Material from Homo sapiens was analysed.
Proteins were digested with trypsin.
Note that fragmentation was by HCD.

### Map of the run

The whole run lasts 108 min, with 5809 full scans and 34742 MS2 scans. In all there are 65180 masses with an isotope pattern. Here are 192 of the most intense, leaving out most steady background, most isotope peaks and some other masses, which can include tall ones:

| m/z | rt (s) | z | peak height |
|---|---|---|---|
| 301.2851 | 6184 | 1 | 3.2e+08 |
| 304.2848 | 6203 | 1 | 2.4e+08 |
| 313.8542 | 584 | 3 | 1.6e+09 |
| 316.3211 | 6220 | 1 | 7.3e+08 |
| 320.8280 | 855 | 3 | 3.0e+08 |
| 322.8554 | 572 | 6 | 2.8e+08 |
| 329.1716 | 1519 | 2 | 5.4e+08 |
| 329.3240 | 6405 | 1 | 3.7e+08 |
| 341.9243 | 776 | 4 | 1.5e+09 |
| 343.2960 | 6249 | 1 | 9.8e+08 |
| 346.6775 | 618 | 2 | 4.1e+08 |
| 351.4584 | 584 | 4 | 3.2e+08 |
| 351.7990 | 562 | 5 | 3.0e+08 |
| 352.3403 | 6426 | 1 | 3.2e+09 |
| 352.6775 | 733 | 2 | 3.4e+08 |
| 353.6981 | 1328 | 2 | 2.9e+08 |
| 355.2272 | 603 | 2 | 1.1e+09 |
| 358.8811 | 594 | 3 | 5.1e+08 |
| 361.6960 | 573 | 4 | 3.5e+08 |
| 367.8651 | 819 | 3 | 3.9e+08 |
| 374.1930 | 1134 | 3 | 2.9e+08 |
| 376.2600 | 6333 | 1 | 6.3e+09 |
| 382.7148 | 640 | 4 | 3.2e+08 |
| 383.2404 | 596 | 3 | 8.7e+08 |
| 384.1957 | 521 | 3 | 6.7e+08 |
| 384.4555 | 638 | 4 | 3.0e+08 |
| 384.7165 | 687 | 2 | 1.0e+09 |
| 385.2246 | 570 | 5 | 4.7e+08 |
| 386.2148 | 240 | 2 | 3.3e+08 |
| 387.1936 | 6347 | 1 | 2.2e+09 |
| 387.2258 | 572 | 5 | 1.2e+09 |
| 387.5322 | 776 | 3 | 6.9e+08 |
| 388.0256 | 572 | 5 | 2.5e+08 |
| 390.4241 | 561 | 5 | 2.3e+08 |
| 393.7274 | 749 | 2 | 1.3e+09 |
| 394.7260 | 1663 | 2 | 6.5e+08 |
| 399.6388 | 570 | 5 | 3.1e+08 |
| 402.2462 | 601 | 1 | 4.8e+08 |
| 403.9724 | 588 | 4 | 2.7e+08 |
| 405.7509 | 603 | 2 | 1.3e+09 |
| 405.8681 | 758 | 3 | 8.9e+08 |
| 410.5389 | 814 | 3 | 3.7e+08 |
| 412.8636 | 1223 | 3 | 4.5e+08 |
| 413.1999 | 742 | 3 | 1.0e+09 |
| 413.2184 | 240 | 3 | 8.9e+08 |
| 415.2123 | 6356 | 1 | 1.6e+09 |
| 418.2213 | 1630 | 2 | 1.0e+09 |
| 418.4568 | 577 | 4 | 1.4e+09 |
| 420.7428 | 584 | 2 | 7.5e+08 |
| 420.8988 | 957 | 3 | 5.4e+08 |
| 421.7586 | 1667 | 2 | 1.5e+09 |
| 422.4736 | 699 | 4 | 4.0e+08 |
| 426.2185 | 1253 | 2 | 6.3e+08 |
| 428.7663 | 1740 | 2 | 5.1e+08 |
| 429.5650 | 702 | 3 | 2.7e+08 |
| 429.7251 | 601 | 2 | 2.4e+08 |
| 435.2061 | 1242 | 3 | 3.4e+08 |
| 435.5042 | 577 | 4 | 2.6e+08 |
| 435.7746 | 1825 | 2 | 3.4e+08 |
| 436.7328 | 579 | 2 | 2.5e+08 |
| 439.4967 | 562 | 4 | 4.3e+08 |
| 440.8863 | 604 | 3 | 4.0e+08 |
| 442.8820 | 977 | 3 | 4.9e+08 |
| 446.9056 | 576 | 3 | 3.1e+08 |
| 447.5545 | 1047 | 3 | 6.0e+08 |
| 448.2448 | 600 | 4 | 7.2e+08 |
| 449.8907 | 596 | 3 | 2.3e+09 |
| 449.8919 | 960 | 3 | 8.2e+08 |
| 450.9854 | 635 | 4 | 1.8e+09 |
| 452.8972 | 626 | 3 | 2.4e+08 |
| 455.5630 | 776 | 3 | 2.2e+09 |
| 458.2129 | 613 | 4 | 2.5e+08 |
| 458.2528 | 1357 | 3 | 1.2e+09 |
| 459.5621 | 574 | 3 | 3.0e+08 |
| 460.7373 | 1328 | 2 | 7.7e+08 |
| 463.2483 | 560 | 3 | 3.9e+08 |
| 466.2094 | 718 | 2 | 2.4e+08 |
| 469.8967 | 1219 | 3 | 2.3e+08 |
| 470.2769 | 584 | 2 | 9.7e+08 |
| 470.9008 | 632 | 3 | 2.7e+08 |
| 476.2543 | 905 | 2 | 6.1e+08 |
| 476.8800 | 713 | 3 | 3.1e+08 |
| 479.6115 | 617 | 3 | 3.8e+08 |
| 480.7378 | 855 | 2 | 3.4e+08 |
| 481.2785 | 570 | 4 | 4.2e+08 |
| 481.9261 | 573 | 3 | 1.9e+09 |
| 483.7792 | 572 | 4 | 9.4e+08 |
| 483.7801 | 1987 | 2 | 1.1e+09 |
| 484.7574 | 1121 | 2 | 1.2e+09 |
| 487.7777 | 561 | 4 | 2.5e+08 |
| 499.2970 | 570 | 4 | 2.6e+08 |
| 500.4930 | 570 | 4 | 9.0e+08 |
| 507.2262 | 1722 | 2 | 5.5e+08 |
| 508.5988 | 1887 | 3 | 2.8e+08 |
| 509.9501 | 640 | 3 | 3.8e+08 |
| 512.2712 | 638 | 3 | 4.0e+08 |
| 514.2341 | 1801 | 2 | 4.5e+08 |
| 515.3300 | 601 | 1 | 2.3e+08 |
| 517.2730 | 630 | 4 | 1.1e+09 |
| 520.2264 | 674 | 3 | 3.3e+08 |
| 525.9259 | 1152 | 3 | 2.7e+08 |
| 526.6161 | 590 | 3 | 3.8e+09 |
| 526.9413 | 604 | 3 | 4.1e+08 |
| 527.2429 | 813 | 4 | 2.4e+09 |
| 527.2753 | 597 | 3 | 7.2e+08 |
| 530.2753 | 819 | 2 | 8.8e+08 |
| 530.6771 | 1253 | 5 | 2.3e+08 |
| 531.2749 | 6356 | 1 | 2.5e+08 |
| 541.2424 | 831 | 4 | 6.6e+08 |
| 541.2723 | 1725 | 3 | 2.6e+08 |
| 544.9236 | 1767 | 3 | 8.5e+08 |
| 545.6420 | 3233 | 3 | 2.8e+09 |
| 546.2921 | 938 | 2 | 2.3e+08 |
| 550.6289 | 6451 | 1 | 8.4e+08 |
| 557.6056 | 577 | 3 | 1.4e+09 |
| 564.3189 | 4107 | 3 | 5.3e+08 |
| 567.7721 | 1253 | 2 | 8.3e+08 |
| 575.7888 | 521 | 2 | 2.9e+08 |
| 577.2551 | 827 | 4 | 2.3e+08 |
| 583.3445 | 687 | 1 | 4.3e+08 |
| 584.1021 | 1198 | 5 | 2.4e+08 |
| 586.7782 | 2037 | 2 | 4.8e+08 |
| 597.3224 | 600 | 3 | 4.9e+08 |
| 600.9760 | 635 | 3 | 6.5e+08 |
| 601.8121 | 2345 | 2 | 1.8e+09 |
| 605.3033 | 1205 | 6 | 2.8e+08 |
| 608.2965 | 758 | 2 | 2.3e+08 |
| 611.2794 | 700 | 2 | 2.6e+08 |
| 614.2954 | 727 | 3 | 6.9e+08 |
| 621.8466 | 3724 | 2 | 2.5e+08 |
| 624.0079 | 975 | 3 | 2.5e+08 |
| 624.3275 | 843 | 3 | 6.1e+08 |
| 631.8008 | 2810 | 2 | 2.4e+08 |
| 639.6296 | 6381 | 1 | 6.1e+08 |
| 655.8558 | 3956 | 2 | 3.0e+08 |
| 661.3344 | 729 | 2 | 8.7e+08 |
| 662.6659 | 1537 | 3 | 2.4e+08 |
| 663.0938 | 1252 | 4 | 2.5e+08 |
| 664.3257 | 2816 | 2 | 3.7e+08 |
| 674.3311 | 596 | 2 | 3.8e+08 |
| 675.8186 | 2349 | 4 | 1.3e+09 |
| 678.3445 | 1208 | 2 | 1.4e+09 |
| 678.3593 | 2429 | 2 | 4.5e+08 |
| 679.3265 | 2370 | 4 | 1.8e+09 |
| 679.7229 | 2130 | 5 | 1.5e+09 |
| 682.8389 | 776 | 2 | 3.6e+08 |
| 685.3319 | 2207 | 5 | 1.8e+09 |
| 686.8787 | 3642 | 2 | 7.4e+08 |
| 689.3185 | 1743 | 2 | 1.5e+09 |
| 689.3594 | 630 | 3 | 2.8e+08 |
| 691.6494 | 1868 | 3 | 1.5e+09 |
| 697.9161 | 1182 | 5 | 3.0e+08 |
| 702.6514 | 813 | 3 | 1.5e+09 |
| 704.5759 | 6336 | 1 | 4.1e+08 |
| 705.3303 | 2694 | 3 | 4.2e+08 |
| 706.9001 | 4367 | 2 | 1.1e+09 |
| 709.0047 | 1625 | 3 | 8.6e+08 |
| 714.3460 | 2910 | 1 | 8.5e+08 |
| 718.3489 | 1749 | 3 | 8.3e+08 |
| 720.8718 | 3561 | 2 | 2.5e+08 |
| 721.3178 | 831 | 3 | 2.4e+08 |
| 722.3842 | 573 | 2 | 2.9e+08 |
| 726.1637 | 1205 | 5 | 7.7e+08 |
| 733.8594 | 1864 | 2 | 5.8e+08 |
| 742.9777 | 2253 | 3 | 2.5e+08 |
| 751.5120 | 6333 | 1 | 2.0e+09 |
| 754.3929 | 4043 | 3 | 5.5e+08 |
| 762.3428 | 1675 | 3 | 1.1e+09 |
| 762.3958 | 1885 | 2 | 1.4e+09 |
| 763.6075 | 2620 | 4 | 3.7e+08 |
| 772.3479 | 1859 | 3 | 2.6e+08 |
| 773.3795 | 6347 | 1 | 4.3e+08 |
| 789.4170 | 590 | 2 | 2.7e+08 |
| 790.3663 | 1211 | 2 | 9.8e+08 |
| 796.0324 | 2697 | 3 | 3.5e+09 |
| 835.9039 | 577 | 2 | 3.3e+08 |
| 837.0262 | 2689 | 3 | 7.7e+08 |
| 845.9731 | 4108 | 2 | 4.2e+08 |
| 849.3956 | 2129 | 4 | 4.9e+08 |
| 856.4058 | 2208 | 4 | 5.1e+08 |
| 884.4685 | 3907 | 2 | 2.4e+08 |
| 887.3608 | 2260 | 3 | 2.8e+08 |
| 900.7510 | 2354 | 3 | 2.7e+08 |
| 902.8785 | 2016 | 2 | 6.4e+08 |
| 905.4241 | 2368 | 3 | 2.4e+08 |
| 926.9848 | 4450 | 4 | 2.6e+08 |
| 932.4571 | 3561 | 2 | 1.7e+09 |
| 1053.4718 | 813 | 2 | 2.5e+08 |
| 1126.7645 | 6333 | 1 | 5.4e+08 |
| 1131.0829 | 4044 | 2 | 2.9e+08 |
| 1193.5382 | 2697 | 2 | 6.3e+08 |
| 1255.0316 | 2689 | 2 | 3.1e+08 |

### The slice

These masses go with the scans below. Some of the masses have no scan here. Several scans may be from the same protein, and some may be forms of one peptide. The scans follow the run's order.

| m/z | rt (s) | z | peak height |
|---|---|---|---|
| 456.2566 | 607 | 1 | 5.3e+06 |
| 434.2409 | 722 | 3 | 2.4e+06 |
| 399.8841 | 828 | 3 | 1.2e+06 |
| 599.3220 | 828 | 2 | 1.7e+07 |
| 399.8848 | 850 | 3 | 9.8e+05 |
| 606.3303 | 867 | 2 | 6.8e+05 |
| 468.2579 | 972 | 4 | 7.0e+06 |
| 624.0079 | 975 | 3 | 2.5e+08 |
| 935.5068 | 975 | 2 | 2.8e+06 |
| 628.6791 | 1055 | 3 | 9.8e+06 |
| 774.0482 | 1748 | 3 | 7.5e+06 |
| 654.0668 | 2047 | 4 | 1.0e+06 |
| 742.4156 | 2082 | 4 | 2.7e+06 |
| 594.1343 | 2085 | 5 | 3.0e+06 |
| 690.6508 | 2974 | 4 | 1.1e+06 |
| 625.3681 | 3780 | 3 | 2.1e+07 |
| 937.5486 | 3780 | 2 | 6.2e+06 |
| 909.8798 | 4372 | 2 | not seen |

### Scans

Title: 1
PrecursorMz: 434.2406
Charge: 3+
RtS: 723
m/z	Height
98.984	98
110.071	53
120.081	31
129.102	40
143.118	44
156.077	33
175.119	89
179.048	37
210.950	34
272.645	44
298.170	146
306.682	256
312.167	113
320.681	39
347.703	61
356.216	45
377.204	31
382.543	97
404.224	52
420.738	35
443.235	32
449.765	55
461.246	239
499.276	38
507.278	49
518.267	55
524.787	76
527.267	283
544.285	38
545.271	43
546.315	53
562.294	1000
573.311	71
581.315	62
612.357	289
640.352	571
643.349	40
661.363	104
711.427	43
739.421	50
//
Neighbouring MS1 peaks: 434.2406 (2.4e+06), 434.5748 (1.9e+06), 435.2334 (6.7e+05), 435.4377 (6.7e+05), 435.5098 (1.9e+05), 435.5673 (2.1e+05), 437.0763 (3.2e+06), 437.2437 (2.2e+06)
Top candidate: GAR[+14.0157]GGNLVTGTQR [99%]
Source protein: Protein KHNYN (KHNYN, O15037)
Peak labels:
562.294 y5
640.352 b7
612.357 a7
527.267 b6
461.246 y4
312.167 b7-NH3^2
661.363 y6
175.119 y1
404.224 y3
739.421 b8
272.645 y5-H2O^2
545.271 y5-NH3
711.427 a8
643.349 y6-H2O
320.681 b7^2
544.285 y5-H2O
499.276 a6
420.738 b9^2
443.235 y4-H2O

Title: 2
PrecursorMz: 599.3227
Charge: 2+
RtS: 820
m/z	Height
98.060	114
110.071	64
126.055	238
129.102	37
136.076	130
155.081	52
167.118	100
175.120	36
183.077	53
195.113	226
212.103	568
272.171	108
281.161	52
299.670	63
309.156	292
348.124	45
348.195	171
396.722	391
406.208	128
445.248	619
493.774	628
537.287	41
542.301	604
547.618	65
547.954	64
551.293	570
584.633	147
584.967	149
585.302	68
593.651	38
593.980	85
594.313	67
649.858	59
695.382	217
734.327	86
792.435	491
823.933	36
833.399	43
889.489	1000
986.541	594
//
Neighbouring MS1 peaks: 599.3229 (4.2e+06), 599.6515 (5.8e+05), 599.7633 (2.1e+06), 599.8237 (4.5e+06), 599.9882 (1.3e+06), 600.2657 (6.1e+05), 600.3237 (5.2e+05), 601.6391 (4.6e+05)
Top candidate: GGPPPPPPPATGR [99%]
Source protein: Actin nucleation-promoting factor WAS (WAS, P42768)
Peak labels:
889.489 y9
493.774 y10^2
445.248 y9^2
542.301 y11^2
986.541 y10
212.103 b3
792.435 y8
396.722 y8^2
309.156 b4
195.113 int. PP
695.382 y7
348.195 y7^2
406.208 b5
167.118 int. PP-CO
299.670 y6^2
281.161 a4
155.081 int. GP
175.120 y1

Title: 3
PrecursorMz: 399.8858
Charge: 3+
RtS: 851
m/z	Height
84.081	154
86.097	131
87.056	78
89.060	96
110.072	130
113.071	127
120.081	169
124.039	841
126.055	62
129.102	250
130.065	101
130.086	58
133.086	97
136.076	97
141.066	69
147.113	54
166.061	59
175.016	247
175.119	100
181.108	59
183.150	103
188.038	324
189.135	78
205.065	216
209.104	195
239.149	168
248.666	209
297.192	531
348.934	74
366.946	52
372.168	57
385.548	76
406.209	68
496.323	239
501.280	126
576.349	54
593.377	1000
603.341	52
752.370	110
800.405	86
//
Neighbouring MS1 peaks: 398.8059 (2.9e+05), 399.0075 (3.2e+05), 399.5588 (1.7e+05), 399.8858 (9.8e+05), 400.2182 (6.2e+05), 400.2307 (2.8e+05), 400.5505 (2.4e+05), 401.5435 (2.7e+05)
Top candidate: GGPPPPPPPATGR [90%]
Source protein: Actin nucleation-promoting factor WAS (WAS, P42768)
Peak labels:
501.280 y5
175.119 y1
87.056 a2
406.209 b5

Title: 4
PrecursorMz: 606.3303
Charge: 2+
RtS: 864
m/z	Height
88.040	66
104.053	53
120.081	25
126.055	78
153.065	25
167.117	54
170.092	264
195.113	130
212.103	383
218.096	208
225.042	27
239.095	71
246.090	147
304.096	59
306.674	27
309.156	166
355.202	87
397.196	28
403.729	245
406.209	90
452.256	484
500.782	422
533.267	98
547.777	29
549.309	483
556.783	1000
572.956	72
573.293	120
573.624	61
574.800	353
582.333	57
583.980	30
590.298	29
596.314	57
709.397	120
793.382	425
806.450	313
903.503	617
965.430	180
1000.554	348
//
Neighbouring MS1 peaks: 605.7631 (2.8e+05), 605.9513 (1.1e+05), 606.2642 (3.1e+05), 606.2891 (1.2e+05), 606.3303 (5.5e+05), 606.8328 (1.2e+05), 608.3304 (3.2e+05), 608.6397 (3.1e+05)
Against scan 2, the neutral mass is about 14.02 Da heavier. Shared peaks include that scan's b3, b4 and b5. Shifted by that mass, divided by the ion's charge: that scan's y6^2 to 306.674, y7 to 709.397, y7^2 to 355.202, y8 to 806.450, y8^2 to 403.729.
Top candidate: GGPPPPPPPATGR[+14.0157] [99%]
Source protein: Actin nucleation-promoting factor WAS (WAS, P42768)
Peak labels:
903.503 y9
452.256 y9^2
549.309 y11^2
500.782 y10^2
212.103 b3
1000.554 y10
806.450 y8
403.729 y8^2
309.156 b4
195.113 int. PP
709.397 y7
406.209 b5
355.202 y7^2
167.117 int. PP-CO
306.674 y6^2

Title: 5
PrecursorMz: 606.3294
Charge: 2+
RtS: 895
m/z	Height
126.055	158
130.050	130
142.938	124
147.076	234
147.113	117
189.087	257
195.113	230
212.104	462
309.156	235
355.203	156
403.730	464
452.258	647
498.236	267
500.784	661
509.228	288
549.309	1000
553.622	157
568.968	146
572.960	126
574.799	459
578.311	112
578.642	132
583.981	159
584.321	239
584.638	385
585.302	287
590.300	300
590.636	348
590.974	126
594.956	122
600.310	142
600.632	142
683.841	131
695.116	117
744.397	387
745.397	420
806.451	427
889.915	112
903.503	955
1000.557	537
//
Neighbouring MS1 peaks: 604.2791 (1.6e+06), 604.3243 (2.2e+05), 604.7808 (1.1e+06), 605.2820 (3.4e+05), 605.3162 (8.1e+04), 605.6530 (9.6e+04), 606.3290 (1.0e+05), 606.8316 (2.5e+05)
Same precursor as scan 4. Shared peaks include that scan's y7^2, y8, y8^2, y9, y9^2, y10, y10^2 and y11^2.
Top candidate: GGPPPPPPPATGR[+14.0157] [99%]
Source protein: Actin nucleation-promoting factor WAS (WAS, P42768)
Peak labels:
549.309 y11^2
903.503 y9
500.784 y10^2
452.258 y9^2
1000.557 y10
403.730 y8^2
212.104 b3
806.451 y8
309.156 b4
195.113 int. PP
355.203 y7^2
600.310 b7

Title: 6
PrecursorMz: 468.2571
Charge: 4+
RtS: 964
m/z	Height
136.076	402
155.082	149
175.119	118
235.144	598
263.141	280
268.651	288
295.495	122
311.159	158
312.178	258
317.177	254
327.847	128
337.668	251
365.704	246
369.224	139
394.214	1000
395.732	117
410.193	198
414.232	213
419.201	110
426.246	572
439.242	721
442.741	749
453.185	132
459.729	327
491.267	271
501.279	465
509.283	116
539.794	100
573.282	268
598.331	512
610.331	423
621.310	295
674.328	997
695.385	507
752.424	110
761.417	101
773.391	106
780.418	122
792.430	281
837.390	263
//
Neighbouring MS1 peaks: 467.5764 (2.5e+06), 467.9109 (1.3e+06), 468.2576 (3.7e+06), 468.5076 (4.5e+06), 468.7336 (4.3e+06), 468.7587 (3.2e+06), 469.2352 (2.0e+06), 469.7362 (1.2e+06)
Relative to scan 2, the neutral mass is about 672.37 Da heavier. The peaks in common include that scan's y1, y7 and y8.
Top candidate: GPPPPGR[+14.0157]GGPPPPPPPATGR [99%]
Source protein: Actin nucleation-promoting factor WAS (WAS, P42768)
Peak labels:
394.214 b9^2
442.741 b10^2
439.242 int. PGR[+14.0157]GG
598.331 y6
695.385 y7
501.279 y5
792.430 y8
491.267 b11^2
365.704 b8^2
155.082 b2
175.119 y1
761.417 y16^2
539.794 b12^2
Another precursor seems to contribute: VYTM[+15.9949]GPPR, 2+, precursor 468.73. Ions: b2 263.141, y3 369.224, y4 426.246, y5 573.282, y6 674.328, y7 837.390

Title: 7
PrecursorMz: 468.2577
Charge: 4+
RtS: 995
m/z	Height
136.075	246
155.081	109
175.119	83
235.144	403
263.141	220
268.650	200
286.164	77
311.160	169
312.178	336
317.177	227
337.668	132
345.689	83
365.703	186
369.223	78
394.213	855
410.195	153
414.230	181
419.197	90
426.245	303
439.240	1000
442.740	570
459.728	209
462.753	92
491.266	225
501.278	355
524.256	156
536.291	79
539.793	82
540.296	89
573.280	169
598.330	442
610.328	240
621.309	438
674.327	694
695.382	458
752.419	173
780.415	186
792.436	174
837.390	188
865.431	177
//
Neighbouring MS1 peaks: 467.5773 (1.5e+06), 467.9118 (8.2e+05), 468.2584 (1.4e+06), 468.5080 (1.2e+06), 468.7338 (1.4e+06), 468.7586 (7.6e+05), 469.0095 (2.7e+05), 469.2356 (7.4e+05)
The same precursor as scan 6. Shared peaks include that scan's b10^2, b11^2, b12^2, y1, y5, y6, y7 and y8.
Top candidate: GPPPPGR[+14.0157]GGPPPPPPPATGR [99%]
Source protein: Actin nucleation-promoting factor WAS (WAS, P42768)
Peak labels:
439.240 int. PGR[+14.0157]GG
394.213 b9^2
442.740 b10^2
695.382 y7
598.330 y6
501.278 y5
491.266 b11^2
365.703 b8^2
792.436 y8
155.081 b2
540.296 y17^3
175.119 y1
539.793 b12^2
536.291 int. PPGR[+14.0157]GG
Another precursor seems to contribute: VYTM[+15.9949]GPPR, 2+, precursor 468.73. Ions: y3 369.223, y4 426.245, y5 573.280, y6 674.327, y7 837.390

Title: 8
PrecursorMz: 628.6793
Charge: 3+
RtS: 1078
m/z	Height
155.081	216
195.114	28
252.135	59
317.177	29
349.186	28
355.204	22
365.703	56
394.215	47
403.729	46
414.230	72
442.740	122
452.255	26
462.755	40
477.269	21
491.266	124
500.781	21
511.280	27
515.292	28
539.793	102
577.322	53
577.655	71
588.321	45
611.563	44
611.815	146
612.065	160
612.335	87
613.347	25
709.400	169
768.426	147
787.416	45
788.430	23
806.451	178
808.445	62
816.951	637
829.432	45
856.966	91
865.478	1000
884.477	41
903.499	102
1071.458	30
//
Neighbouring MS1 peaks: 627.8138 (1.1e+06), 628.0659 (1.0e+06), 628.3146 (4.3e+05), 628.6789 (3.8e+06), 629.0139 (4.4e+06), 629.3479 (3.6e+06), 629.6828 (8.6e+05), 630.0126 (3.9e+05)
Compared with scan 7, the neutral mass is about 14.01 Da heavier. Shared peaks include that scan's b2, b8^2, b9^2, b10^2, b11^2 and b12^2. Moved by the same mass: that scan's y5 to 515.292, y7 to 709.400, y8 to 806.451.
Top candidate: GPPPPGR[+14.0157]GGPPPPPPPATGR[+14.0157] [85%]; or anything else [15%]
Source protein: Actin nucleation-promoting factor WAS (WAS, P42768)
Peak labels:
865.478 y18^2
816.951 y17^2
155.081 b2
806.451 y8
709.400 y7
768.426 y16^2
491.266 b11^2
442.740 b10^2
539.793 b12^2
903.499 y9
856.966 y18-NH3^2
577.655 y18^3+i
808.445 y17-NH3^2
252.135 b3
365.703 b8^2
577.322 y18^3
394.215 b9^2
403.729 y8^2
787.416 b9
588.321 b13^2
884.477 b10
195.114 int. PP
515.292 y5
349.186 b4
452.255 y9^2
355.204 y7^2
500.781 y10^2

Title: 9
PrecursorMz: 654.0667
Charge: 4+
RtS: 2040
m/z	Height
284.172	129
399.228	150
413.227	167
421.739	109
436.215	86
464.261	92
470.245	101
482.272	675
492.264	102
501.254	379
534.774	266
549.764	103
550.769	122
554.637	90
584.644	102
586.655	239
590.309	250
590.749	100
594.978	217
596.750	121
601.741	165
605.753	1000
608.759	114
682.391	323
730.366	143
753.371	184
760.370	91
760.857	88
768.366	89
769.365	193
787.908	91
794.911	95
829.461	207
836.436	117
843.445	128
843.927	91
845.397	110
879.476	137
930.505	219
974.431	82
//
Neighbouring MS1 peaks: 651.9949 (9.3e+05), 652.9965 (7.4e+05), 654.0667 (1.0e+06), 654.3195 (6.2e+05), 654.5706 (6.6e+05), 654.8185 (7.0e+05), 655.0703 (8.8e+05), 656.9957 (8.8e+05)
Top candidate: unassigned

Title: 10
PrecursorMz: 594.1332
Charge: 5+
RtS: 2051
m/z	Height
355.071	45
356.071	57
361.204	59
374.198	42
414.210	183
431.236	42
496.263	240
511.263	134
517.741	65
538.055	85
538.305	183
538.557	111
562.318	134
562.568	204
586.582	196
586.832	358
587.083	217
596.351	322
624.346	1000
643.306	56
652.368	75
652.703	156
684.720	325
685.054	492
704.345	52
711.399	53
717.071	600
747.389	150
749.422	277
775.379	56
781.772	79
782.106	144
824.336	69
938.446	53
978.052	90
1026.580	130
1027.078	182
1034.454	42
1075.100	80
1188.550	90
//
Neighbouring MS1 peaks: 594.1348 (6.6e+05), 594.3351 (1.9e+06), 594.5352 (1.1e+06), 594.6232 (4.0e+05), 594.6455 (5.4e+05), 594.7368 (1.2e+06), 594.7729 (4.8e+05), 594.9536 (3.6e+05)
Top candidate: RQEPLPPPPPPSR[+14.0157]GGNQLPRPPIVGGNK [45%]; or RQEPLPPPPPPSRGGNQLPR[+14.0157]PPIVGGNK [45%]
Too few site-determining ions to place the modification firmly.
Source protein: Actin nucleation-promoting factor WAS (WAS, P42768)
Peak labels for the first candidate:
624.346 b5
717.071 y21^3
685.054 y20^3+i
684.720 y20^3
596.351 a5
749.422 y22^3
414.210 b3
1027.078 y20^2+i
652.703 y19^3+i
782.106 y23^3+i
511.263 b4
1026.580 y20^2
978.052 y19^2
1075.100 y21^2
781.772 y23^3
652.368 y19^3
361.204 b6^2

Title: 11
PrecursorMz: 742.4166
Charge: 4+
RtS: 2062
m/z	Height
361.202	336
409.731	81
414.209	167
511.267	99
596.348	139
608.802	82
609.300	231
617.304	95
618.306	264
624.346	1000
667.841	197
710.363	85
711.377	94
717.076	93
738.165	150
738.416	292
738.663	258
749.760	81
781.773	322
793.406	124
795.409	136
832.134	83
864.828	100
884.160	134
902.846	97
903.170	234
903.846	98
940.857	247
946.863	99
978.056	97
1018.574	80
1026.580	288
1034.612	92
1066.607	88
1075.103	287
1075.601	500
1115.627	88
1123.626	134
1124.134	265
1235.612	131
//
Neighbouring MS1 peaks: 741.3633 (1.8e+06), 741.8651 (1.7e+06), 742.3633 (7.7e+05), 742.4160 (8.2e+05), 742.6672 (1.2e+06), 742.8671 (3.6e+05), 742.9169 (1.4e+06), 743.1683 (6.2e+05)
Top candidate: RQEPLPPPPPPSR[+14.0157]GGNQLPRPPIVGGNK [85%]; or RQEPLPPPPPPSRGGNQLPR[+14.0157]PPIVGGNK [5%]
Too few site-determining ions to place the modification firmly.
Source protein: Actin nucleation-promoting factor WAS (WAS, P42768)
Peak labels for the first candidate:
624.346 b5
1075.601 y21^2+i
361.202 b6^2
781.773 y23^3
738.416 prec-NH3^4+i
1026.580 y20^2
1075.103 y21^2
1124.134 y22^2+i
738.663 prec-NH3^4+2i
940.857 b27^3
414.209 b3
738.165 prec-NH3^4
1123.626 y22^2
864.828 b24^3
511.267 b4
902.846 b26^3
978.056 y19^2
717.076 y21^3
1034.612 y10
1066.607 y21-NH3^2
409.731 b7^2

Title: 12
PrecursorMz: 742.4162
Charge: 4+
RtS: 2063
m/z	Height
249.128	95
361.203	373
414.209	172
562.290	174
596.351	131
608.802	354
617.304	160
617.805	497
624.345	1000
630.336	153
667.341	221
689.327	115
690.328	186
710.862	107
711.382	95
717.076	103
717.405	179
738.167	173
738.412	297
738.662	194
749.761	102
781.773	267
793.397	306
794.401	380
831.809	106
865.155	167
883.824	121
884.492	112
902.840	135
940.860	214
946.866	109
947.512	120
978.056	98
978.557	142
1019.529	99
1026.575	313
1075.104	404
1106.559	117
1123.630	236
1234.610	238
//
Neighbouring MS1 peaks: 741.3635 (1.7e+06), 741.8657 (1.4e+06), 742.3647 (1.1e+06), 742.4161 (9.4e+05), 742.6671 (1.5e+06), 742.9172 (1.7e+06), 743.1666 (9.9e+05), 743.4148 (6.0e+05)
Top candidate: RQEPLPPPPPPSR[+14.0157]GGNQLPRPPIVGGNK [45%]; or RQEPLPPPPPPSRGGNQLPR[+14.0157]PPIVGGNK [45%]
Too few site-determining ions to place the modification firmly.
Source protein: Actin nucleation-promoting factor WAS (WAS, P42768)
Peak labels for the first candidate:
624.345 b5
1075.104 y21^2
361.203 b6^2
1026.575 y20^2
738.412 prec-NH3^4+i
781.773 y23^3
1123.630 y22^2
940.860 b27^3
738.662 prec-NH3^4+2i
717.405 y21^3+i
738.167 prec-NH3^4
414.209 b3
978.557 y19^2+i
902.840 b26^3
596.351 a5
883.824 b25^3
831.809 b23^3
717.076 y21^3
978.056 y19^2

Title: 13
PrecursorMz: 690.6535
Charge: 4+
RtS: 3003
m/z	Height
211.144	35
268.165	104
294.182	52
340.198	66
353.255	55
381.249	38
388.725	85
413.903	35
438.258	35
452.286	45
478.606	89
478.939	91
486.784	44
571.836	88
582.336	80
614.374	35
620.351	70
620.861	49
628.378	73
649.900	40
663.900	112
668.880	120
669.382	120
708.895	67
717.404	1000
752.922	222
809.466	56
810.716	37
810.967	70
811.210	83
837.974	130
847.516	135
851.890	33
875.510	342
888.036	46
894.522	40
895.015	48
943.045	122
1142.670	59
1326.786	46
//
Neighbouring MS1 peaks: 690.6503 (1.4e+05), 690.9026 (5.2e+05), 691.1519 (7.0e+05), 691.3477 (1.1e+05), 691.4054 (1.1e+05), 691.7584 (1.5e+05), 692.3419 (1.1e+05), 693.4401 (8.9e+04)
Top candidate: GR[+14.0157]SGPLPPVPLGIAPPPPTPR[+14.0157]GPPPPGR [35%]; or anything else [65%]
Source protein: Actin nucleation-promoting factor WAS (WAS, P42768), if the peptide is right
Peak labels:
717.404 y14^2
875.510 b9
752.922 y15^2
847.516 a9
837.974 y17^2
943.045 y19^2
669.382 y13^2+i
668.880 y13^2
663.900 b14^2
268.165 int. GPL
478.939 y14^3+i
478.606 y14^3
571.836 b12^2
388.725 b8^2
582.336 b6
628.378 b13^2
620.351 y6
708.895 y14-NH3^2
340.198 b7^2
1142.670 b12
294.182 int. PPV
895.015 y18^2+i
1326.786 b14
452.286 int. PLGIA
486.784 b10^2
894.522 y18^2
381.249 int. PLGI
438.258 b9^2
211.144 int. PL
413.903 y12^3

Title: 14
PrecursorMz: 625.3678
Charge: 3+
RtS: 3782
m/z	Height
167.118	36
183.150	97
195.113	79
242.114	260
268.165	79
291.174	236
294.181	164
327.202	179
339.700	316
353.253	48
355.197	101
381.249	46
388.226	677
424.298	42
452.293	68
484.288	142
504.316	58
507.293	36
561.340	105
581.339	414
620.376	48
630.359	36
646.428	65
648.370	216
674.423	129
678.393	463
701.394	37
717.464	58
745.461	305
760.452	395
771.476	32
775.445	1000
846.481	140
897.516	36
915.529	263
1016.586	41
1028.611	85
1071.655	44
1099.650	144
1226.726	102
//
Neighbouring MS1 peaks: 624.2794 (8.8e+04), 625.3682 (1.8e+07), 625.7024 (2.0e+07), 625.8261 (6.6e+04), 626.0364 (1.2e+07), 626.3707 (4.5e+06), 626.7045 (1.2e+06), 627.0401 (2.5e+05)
Top candidate: SGPLPPVPLGIAPPPPTPR[+14.0157] [99%]
Source protein: Actin nucleation-promoting factor WAS (WAS, P42768)
Peak labels:
775.445 y7
388.226 y7^2
678.393 y6
581.339 y5
760.452 y15^2
339.700 y6^2
915.529 b10
242.114 b3
291.174 y5^2
648.370 b7
327.202 a4
294.181 int. PPV
1099.650 b12
484.288 y4
846.481 y8
561.340 int. PPVPLG
1226.726 y12
355.197 b4
1028.611 b11
195.113 int. PP
268.165 int. GPL
504.316 int. PLPPV
620.376 a7
381.249 int. PLGI
1071.655 a12
1016.586 y10
630.359 b7-H2O
167.118 int. PP-CO
897.516 b10-H2O

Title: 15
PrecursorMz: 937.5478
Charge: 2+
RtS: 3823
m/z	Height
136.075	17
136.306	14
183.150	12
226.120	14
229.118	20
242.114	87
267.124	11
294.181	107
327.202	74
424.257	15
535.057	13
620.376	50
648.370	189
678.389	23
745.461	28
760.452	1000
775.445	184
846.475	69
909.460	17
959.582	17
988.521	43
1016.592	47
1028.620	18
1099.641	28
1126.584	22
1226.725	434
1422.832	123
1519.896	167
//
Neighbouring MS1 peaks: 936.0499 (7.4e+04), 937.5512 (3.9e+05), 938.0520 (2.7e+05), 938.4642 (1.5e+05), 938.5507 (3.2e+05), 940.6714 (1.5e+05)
Same neutral mass as scan 14, at another charge. The peaks in common include that scan's b11, b12, y6, y7, y8, y10, y12 and y15^2.
Top candidate: SGPLPPVPLGIAPPPPTPR[+14.0157] [99%]
Source protein: Actin nucleation-promoting factor WAS (WAS, P42768)
Peak labels:
760.452 y15^2
1226.725 y12
648.370 b7
775.445 y7
1519.896 y15
1422.832 y14
294.181 int. PPV
242.114 b3
846.475 y8
620.376 a7
1016.592 y10
1099.641 b12
678.389 y6
1028.620 b11
959.582 y9

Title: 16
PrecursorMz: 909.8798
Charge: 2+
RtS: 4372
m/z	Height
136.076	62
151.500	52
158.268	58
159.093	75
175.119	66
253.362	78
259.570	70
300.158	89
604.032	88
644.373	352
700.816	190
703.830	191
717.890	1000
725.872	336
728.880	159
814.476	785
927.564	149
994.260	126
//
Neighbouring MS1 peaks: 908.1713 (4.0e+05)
Top candidate: not identified

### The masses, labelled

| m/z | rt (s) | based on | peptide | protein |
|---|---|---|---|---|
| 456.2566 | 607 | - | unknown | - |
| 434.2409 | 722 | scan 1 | GAR[+14.0157]GGNLVTGTQR | KHNYN |
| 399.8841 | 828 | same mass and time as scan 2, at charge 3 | GGPPPPPPPATGR | WAS |
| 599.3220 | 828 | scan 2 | GGPPPPPPPATGR | WAS |
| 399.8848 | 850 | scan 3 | GGPPPPPPPATGR | WAS |
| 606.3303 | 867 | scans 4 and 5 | GGPPPPPPPATGR[+14.0157] | WAS |
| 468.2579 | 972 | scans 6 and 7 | GPPPPGR[+14.0157]GGPPPPPPPATGR | WAS |
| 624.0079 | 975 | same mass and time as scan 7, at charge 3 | GPPPPGR[+14.0157]GGPPPPPPPATGR | WAS |
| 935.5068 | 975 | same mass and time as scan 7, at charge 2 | GPPPPGR[+14.0157]GGPPPPPPPATGR | WAS |
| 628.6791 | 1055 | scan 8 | GPPPPGR[+14.0157]GGPPPPPPPATGR[+14.0157] | WAS |
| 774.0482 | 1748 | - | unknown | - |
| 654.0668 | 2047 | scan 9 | unknown | - |
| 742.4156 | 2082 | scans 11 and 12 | RQEPLPPPPPPSR[+14.0157]GGNQLPRPPIVGGNK (site uncertain) | WAS |
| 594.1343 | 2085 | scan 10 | RQEPLPPPPPPSR[+14.0157]GGNQLPRPPIVGGNK (site uncertain) | WAS |
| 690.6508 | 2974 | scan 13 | GR[+14.0157]SGPLPPVPLGIAPPPPTPR[+14.0157]GPPPPGR (only a guess) | WAS, if the peptide is right |
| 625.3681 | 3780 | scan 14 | SGPLPPVPLGIAPPPPTPR[+14.0157] | WAS |
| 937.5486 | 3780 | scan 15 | SGPLPPVPLGIAPPPPTPR[+14.0157] | WAS |
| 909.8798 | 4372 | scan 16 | unknown | - |

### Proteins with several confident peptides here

- Scans 2, 3, 4, 5, 6, 7, 8, 10, 11, 12, 14 and 15: 4 peptides of Actin nucleation-promoting factor WAS (WAS, P42768). These scans cover residues 309-336 and 339-377 of its 502 residues. Scan 13 may belong here too.